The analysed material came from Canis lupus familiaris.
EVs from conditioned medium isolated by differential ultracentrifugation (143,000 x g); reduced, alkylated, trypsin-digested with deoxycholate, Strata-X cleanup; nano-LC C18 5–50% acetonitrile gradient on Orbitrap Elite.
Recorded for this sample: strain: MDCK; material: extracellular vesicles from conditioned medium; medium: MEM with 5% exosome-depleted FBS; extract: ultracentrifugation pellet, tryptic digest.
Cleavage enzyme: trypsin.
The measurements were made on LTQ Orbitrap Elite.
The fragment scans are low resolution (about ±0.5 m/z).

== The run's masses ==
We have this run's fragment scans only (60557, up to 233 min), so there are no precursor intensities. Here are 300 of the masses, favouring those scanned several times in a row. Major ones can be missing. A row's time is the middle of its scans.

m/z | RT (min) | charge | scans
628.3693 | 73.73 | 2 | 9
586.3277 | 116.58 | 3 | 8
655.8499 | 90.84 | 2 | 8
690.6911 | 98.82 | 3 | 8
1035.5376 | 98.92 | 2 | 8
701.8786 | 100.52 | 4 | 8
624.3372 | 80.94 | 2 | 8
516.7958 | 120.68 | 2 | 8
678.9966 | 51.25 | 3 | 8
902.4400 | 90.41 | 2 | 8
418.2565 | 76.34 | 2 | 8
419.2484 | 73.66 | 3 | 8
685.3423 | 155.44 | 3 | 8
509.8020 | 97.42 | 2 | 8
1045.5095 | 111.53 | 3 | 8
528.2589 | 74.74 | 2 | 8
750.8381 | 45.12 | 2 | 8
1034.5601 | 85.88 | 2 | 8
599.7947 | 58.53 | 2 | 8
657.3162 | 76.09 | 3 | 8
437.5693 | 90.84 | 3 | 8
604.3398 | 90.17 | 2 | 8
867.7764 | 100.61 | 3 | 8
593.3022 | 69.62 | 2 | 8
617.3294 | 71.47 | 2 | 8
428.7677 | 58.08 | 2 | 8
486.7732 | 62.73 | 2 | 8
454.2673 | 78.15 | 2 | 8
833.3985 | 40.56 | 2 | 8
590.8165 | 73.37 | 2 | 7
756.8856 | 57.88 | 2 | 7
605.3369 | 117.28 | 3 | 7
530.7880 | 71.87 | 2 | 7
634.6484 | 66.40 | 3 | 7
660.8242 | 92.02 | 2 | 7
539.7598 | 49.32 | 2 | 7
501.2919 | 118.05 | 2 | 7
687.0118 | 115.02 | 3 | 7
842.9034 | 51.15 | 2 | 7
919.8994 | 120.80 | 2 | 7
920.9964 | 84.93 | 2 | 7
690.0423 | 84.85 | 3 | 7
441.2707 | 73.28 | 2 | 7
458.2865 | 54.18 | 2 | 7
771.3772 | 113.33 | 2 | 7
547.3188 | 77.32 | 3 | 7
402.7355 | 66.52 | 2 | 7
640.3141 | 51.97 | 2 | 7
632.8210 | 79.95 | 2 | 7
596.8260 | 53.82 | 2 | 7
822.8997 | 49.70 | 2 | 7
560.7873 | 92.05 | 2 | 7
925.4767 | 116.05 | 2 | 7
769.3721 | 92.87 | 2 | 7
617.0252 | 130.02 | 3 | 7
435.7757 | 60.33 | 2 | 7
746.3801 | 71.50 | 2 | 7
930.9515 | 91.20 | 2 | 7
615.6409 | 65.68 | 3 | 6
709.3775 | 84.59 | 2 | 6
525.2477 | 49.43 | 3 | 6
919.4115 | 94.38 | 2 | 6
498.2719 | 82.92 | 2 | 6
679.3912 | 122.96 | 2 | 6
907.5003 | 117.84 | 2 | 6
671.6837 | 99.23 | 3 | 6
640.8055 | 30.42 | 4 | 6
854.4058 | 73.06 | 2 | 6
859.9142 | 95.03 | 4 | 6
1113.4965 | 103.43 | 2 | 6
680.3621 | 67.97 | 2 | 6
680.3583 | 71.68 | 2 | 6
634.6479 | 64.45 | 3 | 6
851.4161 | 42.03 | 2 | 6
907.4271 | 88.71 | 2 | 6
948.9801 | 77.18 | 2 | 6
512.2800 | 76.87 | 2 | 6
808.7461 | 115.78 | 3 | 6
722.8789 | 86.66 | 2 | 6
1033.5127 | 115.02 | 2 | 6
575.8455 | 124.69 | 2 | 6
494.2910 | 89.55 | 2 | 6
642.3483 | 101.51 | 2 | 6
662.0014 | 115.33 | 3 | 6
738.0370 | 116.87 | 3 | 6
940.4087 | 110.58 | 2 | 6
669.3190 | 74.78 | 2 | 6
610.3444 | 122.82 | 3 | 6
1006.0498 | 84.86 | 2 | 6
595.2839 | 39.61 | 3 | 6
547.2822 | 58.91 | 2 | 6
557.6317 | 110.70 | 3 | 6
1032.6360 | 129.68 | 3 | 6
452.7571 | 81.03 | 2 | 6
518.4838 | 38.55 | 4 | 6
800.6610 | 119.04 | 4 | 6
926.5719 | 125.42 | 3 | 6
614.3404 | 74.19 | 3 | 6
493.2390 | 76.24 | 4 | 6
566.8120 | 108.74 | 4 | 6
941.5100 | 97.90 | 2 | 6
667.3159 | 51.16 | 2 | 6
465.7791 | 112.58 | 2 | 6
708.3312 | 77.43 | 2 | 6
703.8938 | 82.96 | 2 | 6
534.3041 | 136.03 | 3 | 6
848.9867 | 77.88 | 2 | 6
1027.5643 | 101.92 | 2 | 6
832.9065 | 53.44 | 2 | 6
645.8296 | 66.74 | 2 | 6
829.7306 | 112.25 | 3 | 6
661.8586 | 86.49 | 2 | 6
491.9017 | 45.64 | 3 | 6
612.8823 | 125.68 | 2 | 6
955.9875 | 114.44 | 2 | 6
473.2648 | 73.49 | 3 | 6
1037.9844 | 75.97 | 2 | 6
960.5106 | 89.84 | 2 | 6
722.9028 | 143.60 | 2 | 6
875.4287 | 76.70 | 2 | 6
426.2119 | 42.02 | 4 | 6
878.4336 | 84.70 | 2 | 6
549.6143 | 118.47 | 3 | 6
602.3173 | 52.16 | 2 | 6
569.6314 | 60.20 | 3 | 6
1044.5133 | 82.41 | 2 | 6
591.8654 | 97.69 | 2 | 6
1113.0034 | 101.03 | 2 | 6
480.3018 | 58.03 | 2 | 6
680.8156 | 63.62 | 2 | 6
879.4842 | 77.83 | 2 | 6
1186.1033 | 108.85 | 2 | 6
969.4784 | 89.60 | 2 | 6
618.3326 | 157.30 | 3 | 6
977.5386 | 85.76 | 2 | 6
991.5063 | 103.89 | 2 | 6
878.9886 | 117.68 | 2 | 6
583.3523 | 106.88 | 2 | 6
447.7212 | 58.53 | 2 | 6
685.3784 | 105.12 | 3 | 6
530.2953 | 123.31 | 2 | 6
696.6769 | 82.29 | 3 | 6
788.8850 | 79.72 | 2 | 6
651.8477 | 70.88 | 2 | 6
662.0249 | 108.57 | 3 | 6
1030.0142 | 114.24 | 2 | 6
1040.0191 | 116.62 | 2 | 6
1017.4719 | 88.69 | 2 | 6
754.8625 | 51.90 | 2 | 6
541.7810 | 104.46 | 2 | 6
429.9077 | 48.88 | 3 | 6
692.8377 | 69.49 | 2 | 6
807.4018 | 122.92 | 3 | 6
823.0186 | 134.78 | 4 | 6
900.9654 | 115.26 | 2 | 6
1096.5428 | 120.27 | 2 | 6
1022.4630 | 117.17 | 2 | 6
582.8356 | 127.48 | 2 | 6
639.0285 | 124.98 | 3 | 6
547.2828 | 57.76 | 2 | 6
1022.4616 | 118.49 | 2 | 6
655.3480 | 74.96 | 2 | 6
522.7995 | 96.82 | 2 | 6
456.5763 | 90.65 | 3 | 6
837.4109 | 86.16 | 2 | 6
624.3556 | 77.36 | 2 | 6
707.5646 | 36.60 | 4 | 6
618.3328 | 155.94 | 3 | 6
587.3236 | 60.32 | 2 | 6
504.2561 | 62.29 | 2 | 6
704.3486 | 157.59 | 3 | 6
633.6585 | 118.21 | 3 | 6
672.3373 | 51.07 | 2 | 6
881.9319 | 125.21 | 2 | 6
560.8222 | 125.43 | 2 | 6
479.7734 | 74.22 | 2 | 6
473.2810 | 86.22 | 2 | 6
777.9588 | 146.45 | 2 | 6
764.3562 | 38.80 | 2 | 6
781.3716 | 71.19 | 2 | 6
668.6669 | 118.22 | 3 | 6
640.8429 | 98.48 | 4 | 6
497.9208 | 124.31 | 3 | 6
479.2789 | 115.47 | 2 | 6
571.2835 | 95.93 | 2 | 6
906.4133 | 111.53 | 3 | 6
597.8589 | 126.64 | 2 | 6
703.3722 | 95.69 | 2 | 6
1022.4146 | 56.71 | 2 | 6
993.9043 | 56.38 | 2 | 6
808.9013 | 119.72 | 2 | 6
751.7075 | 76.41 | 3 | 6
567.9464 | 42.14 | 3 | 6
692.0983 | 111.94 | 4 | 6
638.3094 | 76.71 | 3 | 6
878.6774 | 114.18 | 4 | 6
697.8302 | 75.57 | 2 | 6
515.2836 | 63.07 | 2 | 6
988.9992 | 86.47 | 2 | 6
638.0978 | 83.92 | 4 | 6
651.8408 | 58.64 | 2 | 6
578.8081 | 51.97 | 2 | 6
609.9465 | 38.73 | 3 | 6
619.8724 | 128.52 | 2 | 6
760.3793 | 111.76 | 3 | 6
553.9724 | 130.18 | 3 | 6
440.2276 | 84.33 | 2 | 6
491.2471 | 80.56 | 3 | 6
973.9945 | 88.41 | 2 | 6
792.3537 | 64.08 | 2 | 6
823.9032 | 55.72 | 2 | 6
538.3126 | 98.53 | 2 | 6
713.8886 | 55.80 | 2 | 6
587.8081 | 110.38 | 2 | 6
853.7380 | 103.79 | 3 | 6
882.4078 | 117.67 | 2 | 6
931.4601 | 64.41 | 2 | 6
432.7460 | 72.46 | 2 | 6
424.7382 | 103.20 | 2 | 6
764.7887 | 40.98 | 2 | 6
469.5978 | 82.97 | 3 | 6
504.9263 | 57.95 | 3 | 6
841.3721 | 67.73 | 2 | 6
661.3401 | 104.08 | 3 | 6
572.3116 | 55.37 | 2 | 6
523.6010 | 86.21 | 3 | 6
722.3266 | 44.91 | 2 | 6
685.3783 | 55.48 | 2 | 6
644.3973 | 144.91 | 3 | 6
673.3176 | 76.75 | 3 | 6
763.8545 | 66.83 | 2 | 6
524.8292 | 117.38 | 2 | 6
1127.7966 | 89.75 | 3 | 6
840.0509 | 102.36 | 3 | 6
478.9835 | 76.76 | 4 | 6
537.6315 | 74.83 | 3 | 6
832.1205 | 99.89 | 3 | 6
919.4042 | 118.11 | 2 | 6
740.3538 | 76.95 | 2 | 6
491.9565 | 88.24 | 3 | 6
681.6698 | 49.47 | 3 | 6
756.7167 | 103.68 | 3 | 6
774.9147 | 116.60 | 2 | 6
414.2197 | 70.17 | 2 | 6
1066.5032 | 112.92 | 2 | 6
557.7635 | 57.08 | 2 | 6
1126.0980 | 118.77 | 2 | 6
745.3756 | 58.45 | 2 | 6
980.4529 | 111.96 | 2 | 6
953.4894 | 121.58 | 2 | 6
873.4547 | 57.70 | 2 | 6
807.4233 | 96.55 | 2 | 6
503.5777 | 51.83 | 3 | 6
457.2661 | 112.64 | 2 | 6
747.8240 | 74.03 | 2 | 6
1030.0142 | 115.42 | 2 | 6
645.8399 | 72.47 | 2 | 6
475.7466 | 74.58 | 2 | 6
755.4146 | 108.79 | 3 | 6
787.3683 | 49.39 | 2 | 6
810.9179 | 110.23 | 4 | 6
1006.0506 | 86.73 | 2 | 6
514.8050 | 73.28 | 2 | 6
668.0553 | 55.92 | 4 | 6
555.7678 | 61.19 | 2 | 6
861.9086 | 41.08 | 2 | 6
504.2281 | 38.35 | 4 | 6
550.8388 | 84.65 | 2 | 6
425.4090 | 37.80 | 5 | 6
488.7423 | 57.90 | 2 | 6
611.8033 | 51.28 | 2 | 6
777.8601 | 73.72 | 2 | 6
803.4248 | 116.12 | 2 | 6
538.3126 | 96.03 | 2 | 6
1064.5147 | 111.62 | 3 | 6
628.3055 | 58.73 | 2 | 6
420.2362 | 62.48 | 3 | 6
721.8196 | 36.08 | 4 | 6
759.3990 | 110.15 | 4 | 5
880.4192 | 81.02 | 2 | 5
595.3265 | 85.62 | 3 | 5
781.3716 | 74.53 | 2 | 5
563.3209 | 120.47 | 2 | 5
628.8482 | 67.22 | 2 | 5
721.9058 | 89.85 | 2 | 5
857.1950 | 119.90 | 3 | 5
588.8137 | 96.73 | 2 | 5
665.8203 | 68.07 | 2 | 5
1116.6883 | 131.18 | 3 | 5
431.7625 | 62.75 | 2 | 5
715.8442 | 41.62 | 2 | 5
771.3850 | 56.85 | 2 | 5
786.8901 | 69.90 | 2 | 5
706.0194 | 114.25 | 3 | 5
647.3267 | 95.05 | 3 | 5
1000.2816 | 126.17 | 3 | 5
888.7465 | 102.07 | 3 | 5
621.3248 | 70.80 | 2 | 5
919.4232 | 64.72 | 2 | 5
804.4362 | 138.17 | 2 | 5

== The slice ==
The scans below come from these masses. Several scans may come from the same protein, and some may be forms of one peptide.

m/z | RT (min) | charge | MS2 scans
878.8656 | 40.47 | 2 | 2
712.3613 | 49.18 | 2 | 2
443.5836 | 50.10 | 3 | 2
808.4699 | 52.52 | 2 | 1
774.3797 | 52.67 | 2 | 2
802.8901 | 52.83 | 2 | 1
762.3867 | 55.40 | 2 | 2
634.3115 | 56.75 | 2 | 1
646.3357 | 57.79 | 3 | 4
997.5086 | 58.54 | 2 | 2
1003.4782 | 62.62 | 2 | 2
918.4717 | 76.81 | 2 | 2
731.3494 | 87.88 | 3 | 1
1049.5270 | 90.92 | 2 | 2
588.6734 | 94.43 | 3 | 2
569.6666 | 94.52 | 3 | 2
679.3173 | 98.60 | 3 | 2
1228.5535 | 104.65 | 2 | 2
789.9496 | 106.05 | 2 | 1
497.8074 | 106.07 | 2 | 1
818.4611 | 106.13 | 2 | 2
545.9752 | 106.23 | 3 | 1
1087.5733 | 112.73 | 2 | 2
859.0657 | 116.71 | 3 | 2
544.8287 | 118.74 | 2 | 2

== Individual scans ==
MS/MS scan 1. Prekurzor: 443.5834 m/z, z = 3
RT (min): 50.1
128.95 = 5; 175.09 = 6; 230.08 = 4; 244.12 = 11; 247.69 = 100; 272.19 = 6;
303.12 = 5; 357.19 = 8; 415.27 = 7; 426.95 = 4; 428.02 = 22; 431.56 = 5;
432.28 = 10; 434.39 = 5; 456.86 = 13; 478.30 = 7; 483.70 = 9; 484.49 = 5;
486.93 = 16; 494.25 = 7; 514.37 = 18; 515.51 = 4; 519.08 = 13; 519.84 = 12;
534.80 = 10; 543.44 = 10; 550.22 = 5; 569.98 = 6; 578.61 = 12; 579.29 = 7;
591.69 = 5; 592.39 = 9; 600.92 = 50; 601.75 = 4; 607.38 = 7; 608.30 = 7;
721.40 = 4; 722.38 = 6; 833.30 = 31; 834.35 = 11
Assignments: 244.12 y2 +PK, 357.19 y3 +L, 494.25 y4 +H, 247.69 y4²⁺, 607.38 y5 +L, 721.40 y6 +N, 483.70 y9²⁺ +SSA, 519.08 y10²⁺ +A, 600.92 y11²⁺ +Y, 608.30 b6, 722.38 b7 +N, 486.93 b9²⁺ +LH, 543.44 b10²⁺ +L, 432.28 b4-H2O
Likeliest peptide: KYASSANLHLPK
Probability correct: 99%
From: Alpha-1-antiproteinase (SERPINA1, P34955, Bos taurus), a common contaminant

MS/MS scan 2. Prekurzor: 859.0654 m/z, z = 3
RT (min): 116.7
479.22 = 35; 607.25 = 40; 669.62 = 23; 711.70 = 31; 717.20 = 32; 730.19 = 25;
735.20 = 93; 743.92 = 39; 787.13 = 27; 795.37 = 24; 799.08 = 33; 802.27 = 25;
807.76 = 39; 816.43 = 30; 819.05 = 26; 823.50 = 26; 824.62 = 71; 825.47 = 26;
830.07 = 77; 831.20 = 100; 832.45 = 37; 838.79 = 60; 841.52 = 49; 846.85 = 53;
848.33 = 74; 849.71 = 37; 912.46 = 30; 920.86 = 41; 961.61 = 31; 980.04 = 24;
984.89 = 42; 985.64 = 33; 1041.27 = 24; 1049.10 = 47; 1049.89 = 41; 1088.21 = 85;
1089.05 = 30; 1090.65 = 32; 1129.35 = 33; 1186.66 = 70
Assignments: 479.22 y4, 607.25 y5 +Q, 735.20 y6 +Q, 848.33 y7 +L, 961.61 y8 +I, 1090.65 y9 +E, 807.76 b15²⁺, 920.86 b17²⁺ +IL, 984.89 b18²⁺ +Q, 1049.10 b19²⁺ +Q, 1129.35 b20²⁺ +C(cam), 1186.66 b21²⁺ +D, 795.37 y14-H2O²⁺
Likeliest peptide: NASNPLAHYDTTAEEILQQC(cam)DGK
Probability correct: 90%
From: Cystathionine beta-synthase (A0A8C0NTQ0)

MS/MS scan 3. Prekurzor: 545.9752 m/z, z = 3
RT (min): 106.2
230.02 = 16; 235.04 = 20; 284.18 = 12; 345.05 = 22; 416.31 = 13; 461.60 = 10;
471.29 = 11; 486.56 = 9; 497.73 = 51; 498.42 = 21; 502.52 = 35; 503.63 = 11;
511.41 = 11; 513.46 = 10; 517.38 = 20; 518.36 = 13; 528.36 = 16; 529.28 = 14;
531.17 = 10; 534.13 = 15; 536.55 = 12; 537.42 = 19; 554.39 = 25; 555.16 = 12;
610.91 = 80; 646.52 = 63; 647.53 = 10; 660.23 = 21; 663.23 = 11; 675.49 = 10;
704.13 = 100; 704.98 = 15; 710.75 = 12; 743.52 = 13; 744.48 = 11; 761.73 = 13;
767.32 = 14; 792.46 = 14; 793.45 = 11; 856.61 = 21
Assignments: 497.73 y9²⁺, 554.39 y10²⁺ +L, 610.91 y11²⁺ +L, 646.52 y12²⁺ +A, 704.13 y13²⁺ +D, 761.73 y14²⁺ +D, 230.02 b2 +(cam)-GD, 345.05 b3 +D, 416.31 b4 +A
Likeliest peptide: (cam)-GDDALLPIGDLRPVK
Probability correct: 75%
Competing matches: GD(cam)DALLPIGDLRPVK, 10%
From: Intercellular adhesion molecule 1 (ICAM1, P33729)

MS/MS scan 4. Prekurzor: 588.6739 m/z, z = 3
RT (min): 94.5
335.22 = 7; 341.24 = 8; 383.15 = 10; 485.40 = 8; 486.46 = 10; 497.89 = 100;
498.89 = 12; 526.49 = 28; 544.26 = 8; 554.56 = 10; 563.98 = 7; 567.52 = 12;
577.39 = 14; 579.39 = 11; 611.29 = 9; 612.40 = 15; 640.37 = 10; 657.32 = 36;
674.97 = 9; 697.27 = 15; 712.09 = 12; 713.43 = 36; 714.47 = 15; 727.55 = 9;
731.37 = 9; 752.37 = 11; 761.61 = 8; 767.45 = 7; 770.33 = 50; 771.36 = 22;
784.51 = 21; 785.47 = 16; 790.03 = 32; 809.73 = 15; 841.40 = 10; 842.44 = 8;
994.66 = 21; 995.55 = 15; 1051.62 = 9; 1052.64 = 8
Assignments: 612.40 y5, 727.55 y6 +D, 784.51 y7 +G, 994.66 y9 +PI, 497.89 y9²⁺, 554.56 y10²⁺ +L, 611.29 y11²⁺ +L, 761.61 y14²⁺ +DDA, 790.03 y15²⁺ +G, 544.26 b5, 657.32 b6 +L, 770.33 b7 +L, 809.73 b15²⁺, 767.45 y7-NH3, 341.24 b3-NH3, 640.37 b6-NH3, 752.37 b7-H2O or y14-H2O²⁺, 771.36 b7+i, 995.55 y9+i
Likeliest peptide: (cam)-KGDDALLPIGDLRPVK
Probability correct: 55%
Competing matches: K(cam)GDDALLPIGDLRPVK, 15%
From: Intercellular adhesion molecule 1 (ICAM1, P33729), if the peptide is right

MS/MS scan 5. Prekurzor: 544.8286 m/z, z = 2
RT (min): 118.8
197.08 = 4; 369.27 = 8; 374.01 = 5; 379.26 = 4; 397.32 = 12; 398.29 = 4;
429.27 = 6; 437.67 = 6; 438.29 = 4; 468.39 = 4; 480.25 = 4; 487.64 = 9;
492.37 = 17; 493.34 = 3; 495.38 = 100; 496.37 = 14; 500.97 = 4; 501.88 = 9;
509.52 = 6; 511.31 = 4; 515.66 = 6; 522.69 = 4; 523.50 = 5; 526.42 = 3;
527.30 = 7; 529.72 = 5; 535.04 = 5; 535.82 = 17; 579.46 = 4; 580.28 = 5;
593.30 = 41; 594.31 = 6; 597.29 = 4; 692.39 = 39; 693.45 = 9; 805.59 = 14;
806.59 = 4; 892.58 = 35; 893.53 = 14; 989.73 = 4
Assignments: 492.37 y4, 593.30 y5 +T, 692.39 y6 +V, 805.59 y7 +L, 892.58 y8 +S, 989.73 y9 +P, 495.38 y9²⁺, 197.08 b2 +VP, 397.32 b4 +SL, 496.37 b5 +V, 597.29 b6 +T, 379.26 b4-H2O, 579.46 b6-H2O, 369.27 a4, 468.39 a5, 535.82 prec-H2O²⁺, 398.29 b4+i, 493.34 y4+i, 594.31 y5+i, 693.45 y6+i, 806.59 y7+i, 893.53 y8+i
Likeliest peptide: VPSLVTGFLR
Probability correct: 99%
From: Glutathione S-transferase omega (GSTO1, A0A8C0TUD8)

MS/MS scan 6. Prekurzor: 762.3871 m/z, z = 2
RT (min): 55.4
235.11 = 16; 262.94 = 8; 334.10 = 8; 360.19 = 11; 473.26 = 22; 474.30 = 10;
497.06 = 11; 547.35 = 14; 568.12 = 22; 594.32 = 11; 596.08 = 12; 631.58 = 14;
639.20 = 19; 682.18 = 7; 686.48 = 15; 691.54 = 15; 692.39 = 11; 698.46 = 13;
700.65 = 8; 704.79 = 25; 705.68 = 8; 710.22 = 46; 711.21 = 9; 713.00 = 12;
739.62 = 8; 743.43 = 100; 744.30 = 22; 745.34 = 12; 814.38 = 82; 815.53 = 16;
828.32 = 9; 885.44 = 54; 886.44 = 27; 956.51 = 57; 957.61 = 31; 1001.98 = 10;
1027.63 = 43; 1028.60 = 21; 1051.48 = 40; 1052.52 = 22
Assignments: 473.26 y5, 686.48 y7 +GR, 743.43 y8 +G, 814.38 y9 +A, 885.44 y10 +A, 956.51 y11 +A, 1027.63 y12 +A, 596.08 y13²⁺ +Y, 631.58 y14²⁺ +A, 704.79 y15²⁺ +F, 262.94 b2 +DF, 334.10 b3 +A, 497.06 b4 +Y, 568.12 b5 +A, 639.20 b6 +A, 710.22 b7 +A, 1051.48 b11, 235.11 a2, 682.18 a7, 711.21 b7+i, 744.30 y8+i, 815.53 y9+i, 886.44 y10+i, 957.61 y11+i, 1028.60 y12+i, 1052.52 b11+i
Likeliest peptide: DFAYAAAAGGRPGATK
Probability correct: 99%
From: Integrin alpha-2 (ITGA2, A0A8C0S0G4)

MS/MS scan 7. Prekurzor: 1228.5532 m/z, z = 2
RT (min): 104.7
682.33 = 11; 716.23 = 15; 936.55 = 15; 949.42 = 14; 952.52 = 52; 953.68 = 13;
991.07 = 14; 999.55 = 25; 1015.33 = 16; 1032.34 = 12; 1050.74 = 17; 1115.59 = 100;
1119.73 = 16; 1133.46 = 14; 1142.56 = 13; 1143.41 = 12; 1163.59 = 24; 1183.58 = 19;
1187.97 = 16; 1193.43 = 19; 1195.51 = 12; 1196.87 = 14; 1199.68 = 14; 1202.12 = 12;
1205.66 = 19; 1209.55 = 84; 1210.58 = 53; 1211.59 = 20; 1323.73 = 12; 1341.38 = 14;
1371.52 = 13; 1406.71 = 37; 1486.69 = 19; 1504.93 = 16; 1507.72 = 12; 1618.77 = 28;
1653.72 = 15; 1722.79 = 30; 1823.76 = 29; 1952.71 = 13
Assignments: 952.52 y9, 1115.59 y10 +Y, 1406.71 y12 +YQ, 1507.72 y13 +T, 1722.79 y15 +SQ, 1823.76 y16 +T, 1193.43 y21²⁺, 949.42 b9, 1341.38 b12 +TYQ, 1618.77 b15 +YGG, 1119.73 y20-H2O²⁺, 716.23 b7-H2O, 1032.34 b10-H2O, 1195.51 b11-H2O, 1323.73 b12-H2O, 1486.69 b13-H2O, 953.68 y9+i
Likeliest peptide: AEMTEATSQTYQYGGDLTNTFK
Probability correct: 90%
From: Integrin alpha-2 (ITGA2, A0A8C0S0G4)

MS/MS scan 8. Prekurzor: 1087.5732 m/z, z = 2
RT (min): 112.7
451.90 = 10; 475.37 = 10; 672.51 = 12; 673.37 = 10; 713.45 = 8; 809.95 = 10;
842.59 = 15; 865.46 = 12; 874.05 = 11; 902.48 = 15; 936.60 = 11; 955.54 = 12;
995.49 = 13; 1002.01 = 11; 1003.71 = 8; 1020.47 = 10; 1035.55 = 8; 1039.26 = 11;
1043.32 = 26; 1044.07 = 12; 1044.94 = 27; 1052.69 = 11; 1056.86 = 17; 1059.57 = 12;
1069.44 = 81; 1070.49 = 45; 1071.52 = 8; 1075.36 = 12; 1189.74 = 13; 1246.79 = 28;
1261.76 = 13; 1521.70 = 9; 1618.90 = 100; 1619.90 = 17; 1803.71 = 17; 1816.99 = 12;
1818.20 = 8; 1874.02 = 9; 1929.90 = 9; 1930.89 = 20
Assignments: 713.45 y6, 842.59 y7 +E, 955.54 y8 +L, 1189.74 y10 +AY, 1246.79 y11 +G, 1618.90 y14 +PFQ, 809.95 y14²⁺, 874.05 y15²⁺ +Q, 902.48 y16²⁺ +G, 995.49 y18²⁺ +SV, 1039.26 y19²⁺ +S, 1816.99 b17, 1930.89 b18 +N, 1619.90 y14+i
Likeliest peptide: PSSVGQPFQGAYLEINKNPK
Probability correct: 99%
From: Unconventional myosin-Ib (MYO1B, A0A8C0YZX8)

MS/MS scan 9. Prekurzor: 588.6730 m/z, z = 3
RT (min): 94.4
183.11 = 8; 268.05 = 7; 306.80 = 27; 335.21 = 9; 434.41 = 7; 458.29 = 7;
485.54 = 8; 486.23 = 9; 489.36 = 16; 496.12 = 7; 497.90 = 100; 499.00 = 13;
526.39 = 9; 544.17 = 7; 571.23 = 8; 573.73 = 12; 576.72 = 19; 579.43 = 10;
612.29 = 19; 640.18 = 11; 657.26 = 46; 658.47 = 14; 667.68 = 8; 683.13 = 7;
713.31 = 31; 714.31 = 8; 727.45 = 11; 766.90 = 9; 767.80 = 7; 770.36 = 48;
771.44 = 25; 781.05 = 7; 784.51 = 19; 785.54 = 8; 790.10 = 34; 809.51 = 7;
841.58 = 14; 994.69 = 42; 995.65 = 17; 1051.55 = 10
Assignments: 612.29 y5, 306.80 y5²⁺, 727.45 y6 +D, 784.51 y7 +G, 994.69 y9 +PI, 497.90 y9²⁺, 790.10 y15²⁺, 544.17 b5, 657.26 b6 +L, 770.36 b7 +L, 434.41 b8²⁺ +P, 576.72 b11²⁺ +IGD, 809.51 b15²⁺, 781.05 y15-H2O²⁺, 640.18 b6-NH3, 771.44 b7+i, 785.54 y7+i, 995.65 y9+i
Likeliest peptide: (cam)-KGDDALLPIGDLRPVK
Probability correct: 45%
Competing matches: K(cam)GDDALLPIGDLRPVK, 15%
From: Intercellular adhesion molecule 1 (ICAM1, P33729), if the peptide is right

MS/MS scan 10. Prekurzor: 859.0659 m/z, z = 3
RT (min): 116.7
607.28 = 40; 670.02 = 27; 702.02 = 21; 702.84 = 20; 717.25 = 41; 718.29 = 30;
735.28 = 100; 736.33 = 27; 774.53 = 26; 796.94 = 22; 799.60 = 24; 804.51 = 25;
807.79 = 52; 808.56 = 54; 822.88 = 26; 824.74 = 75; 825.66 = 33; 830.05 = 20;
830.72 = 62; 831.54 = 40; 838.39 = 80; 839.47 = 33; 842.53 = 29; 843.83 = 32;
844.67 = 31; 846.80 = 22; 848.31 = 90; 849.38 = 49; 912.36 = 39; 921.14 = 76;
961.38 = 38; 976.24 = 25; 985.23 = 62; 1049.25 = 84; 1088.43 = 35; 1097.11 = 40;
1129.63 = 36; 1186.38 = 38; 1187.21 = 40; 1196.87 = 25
Same precursor as scan 2 and at about the same time. Recurring here: that scan's b17²⁺, b18²⁺, b19²⁺, b21²⁺, y5, y6, y7 and y8.
Assignments: 607.28 y5, 735.28 y6 +Q, 848.31 y7 +L, 961.38 y8 +I, 804.51 y14²⁺, 807.79 b15²⁺, 921.14 b17²⁺ +IL, 985.23 b18²⁺ +Q, 1049.25 b19²⁺ +Q, 1186.38 b21²⁺ +C(cam)D, 670.02 b13-H2O²⁺, 736.33 y6+i, 849.38 y7+i
Likeliest peptide: NASNPLAHYDTTAEEILQQC(cam)DGK
Probability correct: 90%
From: Cystathionine beta-synthase (A0A8C0NTQ0)

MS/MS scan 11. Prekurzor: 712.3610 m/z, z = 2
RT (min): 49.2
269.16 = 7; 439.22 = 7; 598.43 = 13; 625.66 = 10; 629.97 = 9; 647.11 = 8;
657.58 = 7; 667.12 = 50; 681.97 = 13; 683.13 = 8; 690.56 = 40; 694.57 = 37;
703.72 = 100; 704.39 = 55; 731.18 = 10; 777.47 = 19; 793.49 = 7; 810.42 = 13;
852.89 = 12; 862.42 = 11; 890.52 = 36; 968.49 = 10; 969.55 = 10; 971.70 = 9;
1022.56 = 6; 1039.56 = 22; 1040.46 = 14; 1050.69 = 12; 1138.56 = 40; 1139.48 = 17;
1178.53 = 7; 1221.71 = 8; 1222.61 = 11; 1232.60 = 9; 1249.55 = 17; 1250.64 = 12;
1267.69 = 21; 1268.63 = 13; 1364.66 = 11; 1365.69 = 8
Assignments: 810.42 y6, 968.49 y8 +GT, 1039.56 y9 +A, 1138.56 y10 +V, 1267.69 y11 +E, 777.47 b7, 890.52 b8 +L, 1050.69 b9 +C(cam), 1178.53 b10 +Q, 1249.55 b11 +A, 793.49 y6-NH3, 269.16 b2-NH3, 439.22 b4-NH3, 1232.60 b11-NH3, 703.72 prec-H2O²⁺, 1040.46 y9+i, 1139.48 y10+i, 1268.63 y11+i
Likeliest peptide: REVAGTYLC(cam)QAR
Probability correct: 99%
From: Intercellular adhesion molecule 1 (ICAM1, P33729)

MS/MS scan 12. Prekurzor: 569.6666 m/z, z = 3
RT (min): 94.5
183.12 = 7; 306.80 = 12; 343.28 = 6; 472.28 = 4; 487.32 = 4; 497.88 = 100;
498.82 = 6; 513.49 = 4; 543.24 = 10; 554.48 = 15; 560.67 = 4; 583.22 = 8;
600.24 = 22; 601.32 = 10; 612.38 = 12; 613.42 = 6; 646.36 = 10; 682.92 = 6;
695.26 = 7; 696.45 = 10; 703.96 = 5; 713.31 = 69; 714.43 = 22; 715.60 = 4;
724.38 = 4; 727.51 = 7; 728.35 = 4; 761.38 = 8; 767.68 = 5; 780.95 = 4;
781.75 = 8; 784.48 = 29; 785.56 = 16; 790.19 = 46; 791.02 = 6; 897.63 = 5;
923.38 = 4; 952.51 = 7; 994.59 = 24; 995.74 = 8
Assignments: 343.28 y3 +PVK, 612.38 y5 +LR, 306.80 y5²⁺, 727.51 y6 +D, 784.48 y7 +G, 897.63 y8 +I, 994.59 y9 +P, 497.88 y9²⁺, 554.48 y10²⁺ +L, 646.36 y12²⁺ +AL, 703.96 y13²⁺ +D, 761.38 y14²⁺ +D, 790.19 y15²⁺ +G, 487.32 b5, 600.24 b6 +L, 713.31 b7 +L, 923.38 b9 +PI, 682.92 b13²⁺, 583.22 b6-NH3, 696.45 b7-NH3, 601.32 b6+i, 613.42 y5+i, 714.43 b7+i, 728.35 y6+i, 785.56 y7+i, 995.74 y9+i
Likeliest peptide: KGDDALLPIGDLRPVK
Probability correct: 99%
From: Intercellular adhesion molecule 1 (ICAM1, P33729)

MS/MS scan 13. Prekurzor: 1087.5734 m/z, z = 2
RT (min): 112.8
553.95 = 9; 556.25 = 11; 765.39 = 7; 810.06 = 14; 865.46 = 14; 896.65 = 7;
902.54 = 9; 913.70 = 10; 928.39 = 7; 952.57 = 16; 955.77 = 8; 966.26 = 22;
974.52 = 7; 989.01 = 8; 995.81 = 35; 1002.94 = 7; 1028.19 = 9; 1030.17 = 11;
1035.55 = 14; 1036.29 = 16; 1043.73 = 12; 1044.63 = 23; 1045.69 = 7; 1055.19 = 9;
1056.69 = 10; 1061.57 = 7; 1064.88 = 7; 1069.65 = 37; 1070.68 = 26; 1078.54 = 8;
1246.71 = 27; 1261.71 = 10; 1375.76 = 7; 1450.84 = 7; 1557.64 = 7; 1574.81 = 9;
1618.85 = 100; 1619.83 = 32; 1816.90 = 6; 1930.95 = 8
The same precursor as scan 8 and at about the same time. Recurring here: scan 8's b17, b18, y11, y14, y14²⁺, y16²⁺ and y18²⁺.
Assignments: 1246.71 y11, 1618.85 y14 +PFQ, 810.06 y14²⁺, 902.54 y16²⁺ +GQ, 995.81 y18²⁺ +SV, 556.25 b6, 928.39 b9 +PFQ, 1056.69 b11 +GA, 1574.81 b15, 1816.90 b17 +NK, 1930.95 b18 +N, 966.26 b18²⁺, 1030.17 y19-H2O²⁺, 1557.64 b15-NH3, 1078.54 prec-H2O²⁺, 1619.83 y14+i
Likeliest peptide: PSSVGQPFQGAYLEINKNPK
Probability correct: 90%
From: Unconventional myosin-Ib (MYO1B, A0A8C0YZX8)

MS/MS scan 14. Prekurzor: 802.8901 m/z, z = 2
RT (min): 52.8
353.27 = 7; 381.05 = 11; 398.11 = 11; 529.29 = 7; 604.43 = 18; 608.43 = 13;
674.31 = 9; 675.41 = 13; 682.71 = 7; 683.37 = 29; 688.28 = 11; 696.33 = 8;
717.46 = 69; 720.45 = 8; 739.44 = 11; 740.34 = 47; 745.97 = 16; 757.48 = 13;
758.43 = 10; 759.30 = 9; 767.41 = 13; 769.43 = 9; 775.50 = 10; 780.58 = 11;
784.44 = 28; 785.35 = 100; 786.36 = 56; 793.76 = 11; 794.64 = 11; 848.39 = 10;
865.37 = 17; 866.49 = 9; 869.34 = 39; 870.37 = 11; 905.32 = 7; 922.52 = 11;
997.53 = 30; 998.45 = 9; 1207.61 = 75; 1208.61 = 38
Assignments: 529.29 y5, 683.37 y7 +PG, 740.34 y8 +G, 869.34 y9 +E, 997.53 y10 +Q, 1207.61 y12 +PL, 604.43 y12²⁺, 717.46 y14²⁺ +PE, 745.97 y15²⁺ +G, 398.11 b4, 608.43 b6 +PL, 865.37 b8 +QE, 922.52 b9 +G, 848.39 b8-NH3, 905.32 b9-NH3, 793.76 prec-H2O²⁺, 866.49 b8+i, 870.37 y9+i, 998.45 y10+i, 1208.61 y12+i
Likeliest peptide: (cam)-GGPEPLQEGPGPEGAR
Probability correct: 80%
From: Coronin (LOC102152446, A0A8C0M4J7), if the peptide is right

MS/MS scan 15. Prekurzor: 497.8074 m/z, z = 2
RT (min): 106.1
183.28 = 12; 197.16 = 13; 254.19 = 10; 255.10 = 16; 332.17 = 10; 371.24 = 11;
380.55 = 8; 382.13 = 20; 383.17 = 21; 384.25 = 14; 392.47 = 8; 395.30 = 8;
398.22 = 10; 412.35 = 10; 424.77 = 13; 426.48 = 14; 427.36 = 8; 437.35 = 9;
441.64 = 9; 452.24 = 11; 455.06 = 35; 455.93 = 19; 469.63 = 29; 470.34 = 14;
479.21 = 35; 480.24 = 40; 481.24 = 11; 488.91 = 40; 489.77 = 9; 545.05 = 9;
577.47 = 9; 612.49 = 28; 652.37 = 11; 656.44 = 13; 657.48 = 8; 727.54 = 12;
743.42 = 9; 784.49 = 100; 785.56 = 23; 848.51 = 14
Against scan 12, this peptide measures about 712.38 Da lighter. Shared peaks include scan 12's y5, y6 and y7.
Assignments: 612.49 y5, 727.54 y6 +D, 784.49 y7 +G, 383.17 b4, 652.37 b6 +LR, 848.51 b8 +PV, 488.91 prec-H2O²⁺, 785.56 y7+i
Likeliest peptide: PIGDLRPVK
Probability correct: 99%
From: Intercellular adhesion molecule 1 (ICAM1, P33729)

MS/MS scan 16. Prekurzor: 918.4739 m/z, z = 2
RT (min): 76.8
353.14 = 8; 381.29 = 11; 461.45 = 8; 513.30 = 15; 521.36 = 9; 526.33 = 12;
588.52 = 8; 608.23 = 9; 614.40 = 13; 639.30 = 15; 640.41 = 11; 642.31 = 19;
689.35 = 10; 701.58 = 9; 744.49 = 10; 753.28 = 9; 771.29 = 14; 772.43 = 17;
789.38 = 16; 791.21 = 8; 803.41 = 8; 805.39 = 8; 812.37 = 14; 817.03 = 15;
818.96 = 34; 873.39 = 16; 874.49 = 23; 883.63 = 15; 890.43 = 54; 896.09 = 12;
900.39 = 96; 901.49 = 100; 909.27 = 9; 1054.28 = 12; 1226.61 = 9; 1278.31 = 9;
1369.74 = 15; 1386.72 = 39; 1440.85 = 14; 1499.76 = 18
Assignments: 812.37 y6, 1386.72 y11, 1499.76 y12 +I, 818.96 y13²⁺ +H, 642.31 b11²⁺, 1369.74 y11-NH3, 909.27 prec-H2O²⁺
Likeliest peptide: (cam)-AAHIFNEALVC(cam)HQIR
Probability correct: 30%
From: Unconventional myosin-Ib (MYO1B, A0A8C0YZX8), if the peptide is right

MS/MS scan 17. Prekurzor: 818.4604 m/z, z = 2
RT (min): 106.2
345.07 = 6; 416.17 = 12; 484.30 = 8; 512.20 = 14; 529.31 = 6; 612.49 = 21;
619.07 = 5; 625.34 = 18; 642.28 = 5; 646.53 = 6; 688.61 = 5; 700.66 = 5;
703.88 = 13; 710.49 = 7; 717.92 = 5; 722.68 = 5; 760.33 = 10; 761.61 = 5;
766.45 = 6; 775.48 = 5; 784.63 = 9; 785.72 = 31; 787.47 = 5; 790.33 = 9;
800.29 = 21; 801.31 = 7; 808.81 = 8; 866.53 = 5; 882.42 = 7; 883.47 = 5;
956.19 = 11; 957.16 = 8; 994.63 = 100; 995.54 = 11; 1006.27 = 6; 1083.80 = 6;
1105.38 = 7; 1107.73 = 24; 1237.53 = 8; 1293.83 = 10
Compared with scan 12, this peptide measures about 71.07 Da lighter. Shared peaks include scan 12's y5, y7, y9, y12²⁺, y13²⁺ and y14²⁺. Shifted by that mass: scan 12's b5 to 416.17 (b4 here), b6 to 529.31 (b5 here), b7 to 642.28 (b6 here).
Assignments: 612.49 y5, 784.63 y7 +GD, 994.63 y9 +PI, 1107.73 y10 +L, 646.53 y12²⁺ +AL, 703.88 y13²⁺ +D, 761.61 y14²⁺ +D, 345.07 b3 +(cam)-GDD, 416.17 b4 +A, 529.31 b5 +L, 642.28 b6 +L, 1293.83 b12, 710.49 y6-NH3, 766.45 y7-H2O, 625.34 b6-NH3, 995.54 y9+i
Likeliest peptide: (cam)-GDDALLPIGDLRPVK
Probability correct: 65%
Competing matches: GD(cam)DALLPIGDLRPVK, 10%
From: Intercellular adhesion molecule 1 (ICAM1, P33729), if the peptide is right

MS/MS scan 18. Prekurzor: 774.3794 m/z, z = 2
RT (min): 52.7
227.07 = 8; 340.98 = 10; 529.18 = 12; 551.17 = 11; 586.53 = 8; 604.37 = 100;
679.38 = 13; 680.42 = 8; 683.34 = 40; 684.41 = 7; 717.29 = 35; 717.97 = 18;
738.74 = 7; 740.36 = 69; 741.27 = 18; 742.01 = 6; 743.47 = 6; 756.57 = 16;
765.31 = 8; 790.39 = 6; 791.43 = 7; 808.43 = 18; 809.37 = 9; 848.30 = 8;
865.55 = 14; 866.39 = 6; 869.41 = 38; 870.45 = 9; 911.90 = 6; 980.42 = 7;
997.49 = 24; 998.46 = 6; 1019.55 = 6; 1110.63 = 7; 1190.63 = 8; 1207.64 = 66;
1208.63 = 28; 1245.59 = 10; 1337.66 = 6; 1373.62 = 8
Assignments: 529.18 y5, 683.34 y7 +PG, 740.36 y8 +G, 869.41 y9 +E, 997.49 y10 +Q, 1110.63 y11 +L, 1207.64 y12 +P, 604.37 y12²⁺, 717.29 y14²⁺ +PE, 340.98 b4, 551.17 b6 +PL, 679.38 b7 +Q, 808.43 b8 +E, 865.55 b9 +G, 1019.55 b11 +PG, 1245.59 b13 +PE, 1373.62 b15 +GA, 980.42 y10-NH3, 1190.63 y12-NH3, 790.39 b8-H2O, 791.43 b8-NH3, 848.30 b9-NH3, 765.31 prec-H2O²⁺, 684.41 y7+i, 741.27 y8+i, 809.37 b8+i, 866.39 b9+i, 870.45 y9+i, 998.46 y10+i, 1208.63 y12+i
Likeliest peptide: GGPEPLQEGPGPEGAR
Probability correct: 99%
From: Coronin (LOC102152446, A0A8C0M4J7)

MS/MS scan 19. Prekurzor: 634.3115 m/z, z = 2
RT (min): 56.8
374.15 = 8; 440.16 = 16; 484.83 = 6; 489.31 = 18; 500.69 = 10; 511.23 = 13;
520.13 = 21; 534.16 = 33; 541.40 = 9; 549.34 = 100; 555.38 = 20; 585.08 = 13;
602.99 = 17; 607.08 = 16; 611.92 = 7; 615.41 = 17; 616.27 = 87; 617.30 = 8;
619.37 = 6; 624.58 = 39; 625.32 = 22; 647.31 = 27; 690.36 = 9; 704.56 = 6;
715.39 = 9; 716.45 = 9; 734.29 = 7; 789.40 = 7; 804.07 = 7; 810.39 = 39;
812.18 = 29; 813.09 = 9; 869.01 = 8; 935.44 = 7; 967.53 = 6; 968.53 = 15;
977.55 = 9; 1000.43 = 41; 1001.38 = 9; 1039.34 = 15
Compared with scan 11, the neutral mass is about 156.10 Da lighter. Shared peaks include scan 11's y6, y8 and y9. Moved by the same mass: that scan's b8 to 734.29 (b7 here).
Assignments: 374.15 y3 +QAR, 534.16 y4 +C(cam), 647.31 y5 +L, 810.39 y6 +Y, 968.53 y8 +GT, 484.83 y8²⁺, 1039.34 y9 +A, 734.29 b7, 440.16 b5-H2O, 716.45 b7-H2O, 625.32 prec-H2O²⁺
Likeliest peptide: EVAGTYLC(cam)QAR
Probability correct: 99%
From: Intercellular adhesion molecule 1 (ICAM1, P33729)

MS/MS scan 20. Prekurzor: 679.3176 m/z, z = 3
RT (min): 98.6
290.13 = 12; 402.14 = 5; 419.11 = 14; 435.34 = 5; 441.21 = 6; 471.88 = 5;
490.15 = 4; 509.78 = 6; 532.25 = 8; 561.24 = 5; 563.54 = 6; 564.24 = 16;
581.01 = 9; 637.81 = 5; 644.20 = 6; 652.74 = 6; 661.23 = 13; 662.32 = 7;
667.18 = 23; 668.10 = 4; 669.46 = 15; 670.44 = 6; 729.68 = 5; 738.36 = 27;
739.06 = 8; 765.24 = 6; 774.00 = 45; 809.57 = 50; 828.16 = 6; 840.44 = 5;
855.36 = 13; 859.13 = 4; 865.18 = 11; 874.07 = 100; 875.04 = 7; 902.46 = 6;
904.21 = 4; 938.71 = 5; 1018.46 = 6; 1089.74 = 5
Assignments: 532.25 y5, 669.46 y6 +H, 855.36 y7 +W, 581.01 y10²⁺ +AAY, 738.36 y13²⁺ +TTI, 774.00 y14²⁺ +A, 809.57 y15²⁺ +A, 874.07 y16²⁺ +E, 938.71 y17²⁺ +E, 290.13 b2 +C(cam)E, 419.11 b3 +E, 490.15 b4 +A, 561.24 b5 +A, 865.18 y16-H2O²⁺, 644.20 b6-H2O, 670.44 y6+i
Likeliest peptide: C(cam)EEAATTIAAYWHGTQAR
Probability correct: 99%
From: Unconventional myosin-Ib (MYO1B, A0A8C0YZX8)

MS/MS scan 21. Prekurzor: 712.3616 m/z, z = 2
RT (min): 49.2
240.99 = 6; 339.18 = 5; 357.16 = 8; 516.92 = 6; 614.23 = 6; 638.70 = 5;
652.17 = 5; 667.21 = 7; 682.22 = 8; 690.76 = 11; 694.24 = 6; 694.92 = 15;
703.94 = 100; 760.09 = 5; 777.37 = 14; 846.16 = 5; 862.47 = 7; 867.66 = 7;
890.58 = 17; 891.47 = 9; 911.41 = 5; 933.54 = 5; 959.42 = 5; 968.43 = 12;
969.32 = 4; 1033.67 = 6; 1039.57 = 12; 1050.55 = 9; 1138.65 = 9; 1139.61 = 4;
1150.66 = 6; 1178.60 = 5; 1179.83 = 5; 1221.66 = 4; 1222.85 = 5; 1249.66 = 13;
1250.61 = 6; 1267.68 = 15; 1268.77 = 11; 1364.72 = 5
Same precursor as scan 11 and at about the same time. The peaks in common include scan 11's b8, b9, b10, b11, y8, y9, y10 and y11.
Assignments: 911.41 y7, 968.43 y8 +G, 1039.57 y9 +A, 1138.65 y10 +V, 1267.68 y11 +E, 614.23 b6, 777.37 b7 +Y, 890.58 b8 +L, 1050.55 b9 +C(cam), 1178.60 b10 +Q, 1249.66 b11 +A, 1033.67 b9-NH3, 862.47 a8, 1150.66 a10, 1221.66 a11, 891.47 b8+i, 969.32 y8+i, 1139.61 y10+i, 1268.77 y11+i
Likeliest peptide: REVAGTYLC(cam)QAR
Probability correct: 99%
From: Intercellular adhesion molecule 1 (ICAM1, P33729)

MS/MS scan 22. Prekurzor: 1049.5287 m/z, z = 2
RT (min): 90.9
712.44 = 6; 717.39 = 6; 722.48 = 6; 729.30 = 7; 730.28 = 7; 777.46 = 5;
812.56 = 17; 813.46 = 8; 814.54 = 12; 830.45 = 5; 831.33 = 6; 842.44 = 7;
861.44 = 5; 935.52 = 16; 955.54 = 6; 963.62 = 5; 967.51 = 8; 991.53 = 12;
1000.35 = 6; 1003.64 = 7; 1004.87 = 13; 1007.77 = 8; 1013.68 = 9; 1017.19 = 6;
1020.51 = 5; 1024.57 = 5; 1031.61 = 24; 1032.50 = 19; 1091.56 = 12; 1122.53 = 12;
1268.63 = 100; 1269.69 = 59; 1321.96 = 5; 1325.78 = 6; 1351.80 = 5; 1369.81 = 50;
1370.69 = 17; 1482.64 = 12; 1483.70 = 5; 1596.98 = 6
Assignments: 842.44 y7, 955.54 y8 +L, 1268.63 y11 +PDT, 1369.81 y12 +T, 1482.64 y13 +L, 1596.98 y14 +N, 935.52 y16²⁺ +IC(cam), 729.30 b6, 830.45 b7 +T, 1351.80 y12-H2O, 712.44 b6-NH3, 812.56 b7-H2O, 1024.57 b9-H2O, 1269.69 y11+i, 1370.69 y12+i, 1483.70 y13+i
Likeliest peptide: VEIC(cam)NLTPDTLTSESYKK
Probability correct: 90%
From: Calpain-2 catalytic subunit (CAPN2, A0A8C0SUD0)

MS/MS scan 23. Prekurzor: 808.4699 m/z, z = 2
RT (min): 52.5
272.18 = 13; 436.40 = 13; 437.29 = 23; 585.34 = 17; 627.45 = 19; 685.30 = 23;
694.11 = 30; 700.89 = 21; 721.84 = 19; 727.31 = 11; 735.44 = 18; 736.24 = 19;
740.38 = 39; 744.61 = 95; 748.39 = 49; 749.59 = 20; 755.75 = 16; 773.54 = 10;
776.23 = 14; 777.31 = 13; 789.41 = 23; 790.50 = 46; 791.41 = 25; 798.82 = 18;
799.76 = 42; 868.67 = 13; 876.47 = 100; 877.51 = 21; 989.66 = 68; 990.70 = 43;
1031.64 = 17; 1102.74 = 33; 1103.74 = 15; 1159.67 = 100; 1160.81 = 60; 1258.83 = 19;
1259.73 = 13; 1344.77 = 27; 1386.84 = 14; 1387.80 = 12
Assignments: 272.18 y2 +PR, 585.34 y5 +ANK, 748.39 y6 +Y, 876.47 y7 +Q, 989.66 y8 +I, 1102.74 y9 +L, 1159.67 y10 +G, 1258.83 y11 +V, 1386.84 y12 +Q, 694.11 y12²⁺, 744.61 y13²⁺ +T, 627.45 b6, 740.38 b7 +I, 868.67 b8 +Q, 1031.64 b9 +Y, 1344.77 b12 +ANK, 735.44 y13-H2O²⁺, 799.76 prec-H2O²⁺, 749.59 y6+i, 877.51 y7+i, 990.70 y8+i, 1103.74 y9+i, 1160.81 y10+i, 1259.73 y11+i, 1387.80 y12+i
Likeliest peptide: KTQVGLIQYANKPR
Probability correct: 99%
From: Integrin alpha-2 (ITGA2, A0A8C0S0G4)

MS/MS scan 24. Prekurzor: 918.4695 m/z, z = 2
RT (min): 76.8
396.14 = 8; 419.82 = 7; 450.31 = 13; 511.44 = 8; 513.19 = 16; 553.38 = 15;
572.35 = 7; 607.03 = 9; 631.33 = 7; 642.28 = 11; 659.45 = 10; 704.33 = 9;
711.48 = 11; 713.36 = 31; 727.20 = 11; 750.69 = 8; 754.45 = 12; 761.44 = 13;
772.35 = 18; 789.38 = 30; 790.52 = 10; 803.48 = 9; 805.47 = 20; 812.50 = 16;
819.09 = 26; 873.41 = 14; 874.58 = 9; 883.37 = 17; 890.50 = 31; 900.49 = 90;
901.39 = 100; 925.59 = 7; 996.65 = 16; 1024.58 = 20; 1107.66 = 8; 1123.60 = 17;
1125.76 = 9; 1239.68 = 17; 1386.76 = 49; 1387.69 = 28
Assignments: 553.38 y4, 713.36 y5 +C(cam), 812.50 y6 +V, 925.59 y7 +L, 996.65 y8 +A, 1125.76 y9 +E, 1239.68 y10 +N, 1386.76 y11 +F, 750.69 y12²⁺ +I, 819.09 y13²⁺ +H, 450.31 b4, 711.48 b6 +FN, 1024.58 b9 +EAL, 1123.60 b10 +V, 1107.66 y9-H2O, 1387.69 y11+i
Likeliest peptide: (cam)-AAHIFNEALVC(cam)HQIR
Probability correct: 60%
Competing matches: AAH(cam)IFNEALVC(cam)HQIR, 5%
From: Unconventional myosin-Ib (MYO1B, A0A8C0YZX8), if the peptide is right

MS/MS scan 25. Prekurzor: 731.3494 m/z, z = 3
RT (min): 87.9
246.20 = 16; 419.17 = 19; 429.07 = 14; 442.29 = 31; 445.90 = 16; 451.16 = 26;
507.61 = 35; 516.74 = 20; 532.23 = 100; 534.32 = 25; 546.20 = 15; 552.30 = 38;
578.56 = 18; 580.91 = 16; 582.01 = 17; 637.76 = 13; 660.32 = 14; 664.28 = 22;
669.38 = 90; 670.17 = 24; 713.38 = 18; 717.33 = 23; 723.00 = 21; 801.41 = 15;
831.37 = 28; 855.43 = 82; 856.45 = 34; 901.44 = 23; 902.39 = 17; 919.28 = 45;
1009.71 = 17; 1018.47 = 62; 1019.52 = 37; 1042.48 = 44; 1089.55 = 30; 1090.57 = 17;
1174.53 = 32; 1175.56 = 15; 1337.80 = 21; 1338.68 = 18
Compared with scan 20, this peptide measures about 156.10 Da heavier. Shared peaks include scan 20's y5, y6, y7 and y10²⁺. Shifted by that mass: scan 20's b5 to 717.33 (b6 here).
Assignments: 246.20 y2 +AR, 532.23 y5 +GTQ, 669.38 y6 +H, 855.43 y7 +W, 1018.47 y8 +Y, 1089.55 y9 +A, 580.91 y10²⁺ +A, 637.76 y11²⁺ +I, 717.33 b6, 919.28 b8 +TT, 516.74 b9²⁺ +I, 552.30 b10²⁺ +A, 1174.53 b11 +A, 831.37 b14²⁺ +YWH, 429.07 b3-NH3, 660.32 b12-H2O²⁺, 1009.71 b18²⁺ or y18-H2O²⁺, 856.45 y7+i, 1019.52 y8+i, 1090.57 y9+i, 1175.56 b11+i
Likeliest peptide: RC(cam)EEAATTIAAYWHGTQAR
Probability correct: 99%
From: Unconventional myosin-Ib (MYO1B, A0A8C0YZX8)

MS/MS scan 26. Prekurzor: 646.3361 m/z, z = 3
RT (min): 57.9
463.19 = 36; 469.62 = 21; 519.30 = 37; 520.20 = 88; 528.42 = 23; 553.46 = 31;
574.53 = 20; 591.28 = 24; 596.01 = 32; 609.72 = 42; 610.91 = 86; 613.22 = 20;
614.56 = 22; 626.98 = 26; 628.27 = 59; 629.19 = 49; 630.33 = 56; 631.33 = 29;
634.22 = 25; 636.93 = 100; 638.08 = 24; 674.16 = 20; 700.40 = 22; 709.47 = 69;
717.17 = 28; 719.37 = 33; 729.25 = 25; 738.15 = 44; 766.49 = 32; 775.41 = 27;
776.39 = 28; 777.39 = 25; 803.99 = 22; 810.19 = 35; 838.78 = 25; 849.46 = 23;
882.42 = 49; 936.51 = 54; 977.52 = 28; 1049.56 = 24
Assignments: 463.19 y5, 520.20 y6 +G, 591.28 y7 +A, 719.37 y9 +AG, 882.42 y10 +Y, 553.46 b5, 528.42 b11²⁺, 609.72 b12²⁺ +Y, 674.16 b14²⁺ +AG, 709.47 b15²⁺ +A, 738.15 b16²⁺ +G, 766.49 b17²⁺ +G, 810.19 b18²⁺ +S, 838.78 b19²⁺ +G, 700.40 b15-H2O²⁺
Likeliest peptide: VRPISSSAASVYAGAGGSGSR
Probability correct: 90%
From: IF rod domain-containing protein (A0A8C0TP15)

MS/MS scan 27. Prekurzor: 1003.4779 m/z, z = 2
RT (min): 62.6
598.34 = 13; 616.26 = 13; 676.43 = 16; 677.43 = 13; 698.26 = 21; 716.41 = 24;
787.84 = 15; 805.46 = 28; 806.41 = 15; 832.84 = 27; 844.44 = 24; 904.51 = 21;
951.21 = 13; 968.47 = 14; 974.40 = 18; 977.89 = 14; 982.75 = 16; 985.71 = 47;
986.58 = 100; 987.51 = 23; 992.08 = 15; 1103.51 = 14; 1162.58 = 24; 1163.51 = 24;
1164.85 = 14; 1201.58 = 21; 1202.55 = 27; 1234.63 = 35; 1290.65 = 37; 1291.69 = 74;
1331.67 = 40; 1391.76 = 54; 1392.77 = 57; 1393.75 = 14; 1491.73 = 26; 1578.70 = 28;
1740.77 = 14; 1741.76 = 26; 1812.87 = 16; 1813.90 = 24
Assignments: 676.43 y7, 805.46 y8 +E, 904.51 y9 +V, 1162.58 y11 +EE, 1290.65 y13 +GA, 1391.76 y14 +T, 1740.77 y17 +YSV, 716.41 b7, 844.44 b9 +GA, 1201.58 b12 +EEV, 598.34 b6-NH3, 698.26 b7-H2O, 806.41 y8+i, 1392.77 y14+i
Likeliest peptide: GHAYSVTGAEEVESGGSLQK
Probability correct: 90%
From: Calpain-2 catalytic subunit (CAPN2, A0A8C0SUD0)

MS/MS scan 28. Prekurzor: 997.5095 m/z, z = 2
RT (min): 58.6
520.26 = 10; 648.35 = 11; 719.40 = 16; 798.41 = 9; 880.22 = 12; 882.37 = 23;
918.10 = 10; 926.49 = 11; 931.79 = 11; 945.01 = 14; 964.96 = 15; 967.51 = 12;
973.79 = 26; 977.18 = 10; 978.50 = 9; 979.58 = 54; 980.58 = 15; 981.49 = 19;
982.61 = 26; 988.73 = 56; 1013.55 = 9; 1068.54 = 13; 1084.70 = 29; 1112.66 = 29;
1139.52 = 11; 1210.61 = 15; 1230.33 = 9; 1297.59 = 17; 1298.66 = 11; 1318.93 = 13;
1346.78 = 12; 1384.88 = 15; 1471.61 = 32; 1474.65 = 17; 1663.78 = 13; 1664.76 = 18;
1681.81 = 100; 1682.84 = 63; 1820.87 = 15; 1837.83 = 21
Against scan 26, this peptide measures about 57.02 Da heavier. Recurring here: scan 26's y6, y9 and y10. Shifted by that mass: scan 26's y7 to 648.35 (y8 here).
Assignments: 520.26 y6, 648.35 y8 +GA, 719.40 y9 +A, 882.37 y10 +Y, 981.49 y11 +V, 1068.54 y12 +S, 1139.52 y13 +A, 1210.61 y14 +A, 1297.59 y15 +S, 1471.61 y17 +SS, 1681.81 y19 +PI, 1837.83 y20 +R, 926.49 b9, 1013.55 b10 +S, 1112.66 b11 +V, 1346.78 b13 +YA, 1474.65 b15 +GA, 1663.78 y19-H2O, 1664.76 y19-NH3, 1820.87 y20-NH3, 988.73 prec-H2O²⁺, 1298.66 y15+i, 1682.84 y19+i
Likeliest peptide: (cam)-VRPISSSAASVYAGAGGSGSR
Probability correct: 90%
From: IF rod domain-containing protein (A0A8C0TP15)

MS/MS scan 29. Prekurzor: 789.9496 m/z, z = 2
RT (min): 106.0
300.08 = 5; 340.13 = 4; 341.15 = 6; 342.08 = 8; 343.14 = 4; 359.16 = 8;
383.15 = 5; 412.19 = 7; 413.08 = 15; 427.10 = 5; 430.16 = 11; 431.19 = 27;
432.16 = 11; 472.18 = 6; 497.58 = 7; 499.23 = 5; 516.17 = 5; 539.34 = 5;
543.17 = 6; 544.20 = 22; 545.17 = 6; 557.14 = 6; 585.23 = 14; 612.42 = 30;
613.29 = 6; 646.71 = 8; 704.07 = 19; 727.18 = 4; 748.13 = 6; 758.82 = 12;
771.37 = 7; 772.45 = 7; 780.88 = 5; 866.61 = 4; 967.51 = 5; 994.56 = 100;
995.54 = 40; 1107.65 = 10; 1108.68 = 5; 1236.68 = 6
Against scan 12, the neutral mass is about 128.09 Da lighter. The peaks in common include scan 12's y5, y9 and y13²⁺. Shifted by that mass: scan 12's b5 to 359.16 (b4 here), b6 to 472.18 (b5 here), b7 to 585.23 (b6 here).
Assignments: 499.23 y4, 612.42 y5 +L, 994.56 y9, 1107.65 y10 +L, 704.07 y13²⁺ +DAL, 359.16 b4, 472.18 b5 +L, 585.23 b6 +L, 967.51 b10, 1236.68 b12 +LR, 341.15 b4-H2O, 342.08 b4-NH3, 780.88 prec-H2O²⁺, 613.29 y5+i, 995.54 y9+i, 1108.68 y10+i
Likeliest peptide: GDDALLPIGDLRPVK
Probability correct: 99%
From: Intercellular adhesion molecule 1 (ICAM1, P33729)

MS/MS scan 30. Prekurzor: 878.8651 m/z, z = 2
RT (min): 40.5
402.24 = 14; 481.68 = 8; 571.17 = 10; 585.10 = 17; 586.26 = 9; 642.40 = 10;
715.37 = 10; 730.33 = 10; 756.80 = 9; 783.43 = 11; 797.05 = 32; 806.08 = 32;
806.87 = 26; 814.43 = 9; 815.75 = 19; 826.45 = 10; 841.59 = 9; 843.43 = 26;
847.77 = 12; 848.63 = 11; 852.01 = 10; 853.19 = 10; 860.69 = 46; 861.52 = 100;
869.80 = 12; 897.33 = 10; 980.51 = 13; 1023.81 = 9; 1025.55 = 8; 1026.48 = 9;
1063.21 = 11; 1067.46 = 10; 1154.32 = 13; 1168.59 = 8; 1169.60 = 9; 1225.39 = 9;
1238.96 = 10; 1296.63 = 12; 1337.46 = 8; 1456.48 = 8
Assignments: 715.37 y6, 843.43 y7 +Q, 980.51 y8 +H, 1067.46 y9 +S, 1168.59 y10 +T, 585.10 y10²⁺, 642.40 y11²⁺ +D, 826.45 y7-NH3, 571.17 b5-H2O, 897.33 b8-NH3, 1025.55 b9-NH3, 1154.32 b10-NH3, 1225.39 b11-NH3, 1296.63 b12-NH3, 1456.48 b13-NH3, 797.05 b14-H2O²⁺, 806.08 b14²⁺ or y14-H2O²⁺, 869.80 prec-H2O²⁺
Likeliest peptide: QETDDTSHQEAAC(cam)HK
Probability correct: 99%
From: Alpha-1-antiproteinase (SERPINA1, P34955, Bos taurus), a common contaminant

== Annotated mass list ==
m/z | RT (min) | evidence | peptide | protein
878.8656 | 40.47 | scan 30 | QETDDTSHQEAAC(cam)HK | SERPINA1 of Bos taurus, a contaminant
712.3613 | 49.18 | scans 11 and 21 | REVAGTYLC(cam)QAR | ICAM1
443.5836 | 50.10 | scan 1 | KYASSANLHLPK | SERPINA1 of Bos taurus, a contaminant
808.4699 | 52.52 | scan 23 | KTQVGLIQYANKPR | ITGA2
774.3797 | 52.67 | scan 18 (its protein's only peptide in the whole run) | GGPEPLQEGPGPEGAR | Coronin (A0A8C0M4J7) (rests on one peptide)
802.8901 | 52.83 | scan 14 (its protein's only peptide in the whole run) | (cam)-GGPEPLQEGPGPEGAR (uncertain) | Coronin (A0A8C0M4J7), if the peptide is right (rests on one peptide)
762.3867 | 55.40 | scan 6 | DFAYAAAAGGRPGATK | ITGA2
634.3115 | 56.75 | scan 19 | EVAGTYLC(cam)QAR | ICAM1
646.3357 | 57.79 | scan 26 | VRPISSSAASVYAGAGGSGSR | IF rod domain-containing protein (A0A8C0TP15)
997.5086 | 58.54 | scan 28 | (cam)-VRPISSSAASVYAGAGGSGSR | IF rod domain-containing protein (A0A8C0TP15)
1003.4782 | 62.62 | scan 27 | GHAYSVTGAEEVESGGSLQK | CAPN2
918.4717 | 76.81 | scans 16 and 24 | (cam)-AAHIFNEALVC(cam)HQIR (uncertain) | MYO1B, if the peptide is right
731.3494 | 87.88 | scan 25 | RC(cam)EEAATTIAAYWHGTQAR | MYO1B
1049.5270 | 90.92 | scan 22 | VEIC(cam)NLTPDTLTSESYKK | CAPN2
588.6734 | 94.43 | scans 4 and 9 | (cam)-KGDDALLPIGDLRPVK (uncertain) | ICAM1, if the peptide is right
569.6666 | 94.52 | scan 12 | KGDDALLPIGDLRPVK | ICAM1
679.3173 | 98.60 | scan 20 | C(cam)EEAATTIAAYWHGTQAR | MYO1B
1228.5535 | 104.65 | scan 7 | AEMTEATSQTYQYGGDLTNTFK | ITGA2
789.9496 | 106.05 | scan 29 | GDDALLPIGDLRPVK | ICAM1
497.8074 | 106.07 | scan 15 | PIGDLRPVK | ICAM1
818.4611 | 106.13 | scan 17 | (cam)-GDDALLPIGDLRPVK (uncertain) | ICAM1, if the peptide is right
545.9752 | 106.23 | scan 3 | (cam)-GDDALLPIGDLRPVK (site uncertain) | ICAM1
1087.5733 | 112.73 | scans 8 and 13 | PSSVGQPFQGAYLEINKNPK | MYO1B
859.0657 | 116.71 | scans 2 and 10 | NASNPLAHYDTTAEEILQQC(cam)DGK | Cystathionine beta-synthase (A0A8C0NTQ0)
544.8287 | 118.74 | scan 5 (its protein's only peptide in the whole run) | VPSLVTGFLR | GSTO1 (rests on one peptide)

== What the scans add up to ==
- Scans 1 and 30: 2 peptides of Alpha-1-antiproteinase (SERPINA1, P34955, Bos taurus), a common contaminant. These scans cover residues 33-47 and 301-312 of its 416 residues.
- Scans 3, 11, 12, 15, 19, 21 and 29: 5 peptides of Intercellular adhesion molecule 1 (ICAM1, P33729). These scans cover residues 429-456 of its 528 residues. Scans 4, 9 and 17 may belong here too.
- Scans 6, 7 and 23: 3 peptides of Integrin alpha-2 (ITGA2, A0A8C0S0G4). These scans cover residues 206-219, 231-252 and 259-274 of its 1179 residues.
- Scans 8, 13, 20 and 25: 3 peptides of Unconventional myosin-Ib (MYO1B, A0A8C0YZX8). These scans cover residues 809-827 and 987-1006 of its 1167 residues. Scans 16 and 24 may belong here too.
- Scans 22 and 27: 2 peptides of Calpain-2 catalytic subunit (CAPN2, A0A8C0SUD0). These scans cover residues 261-280 and 338-355 of its 700 residues.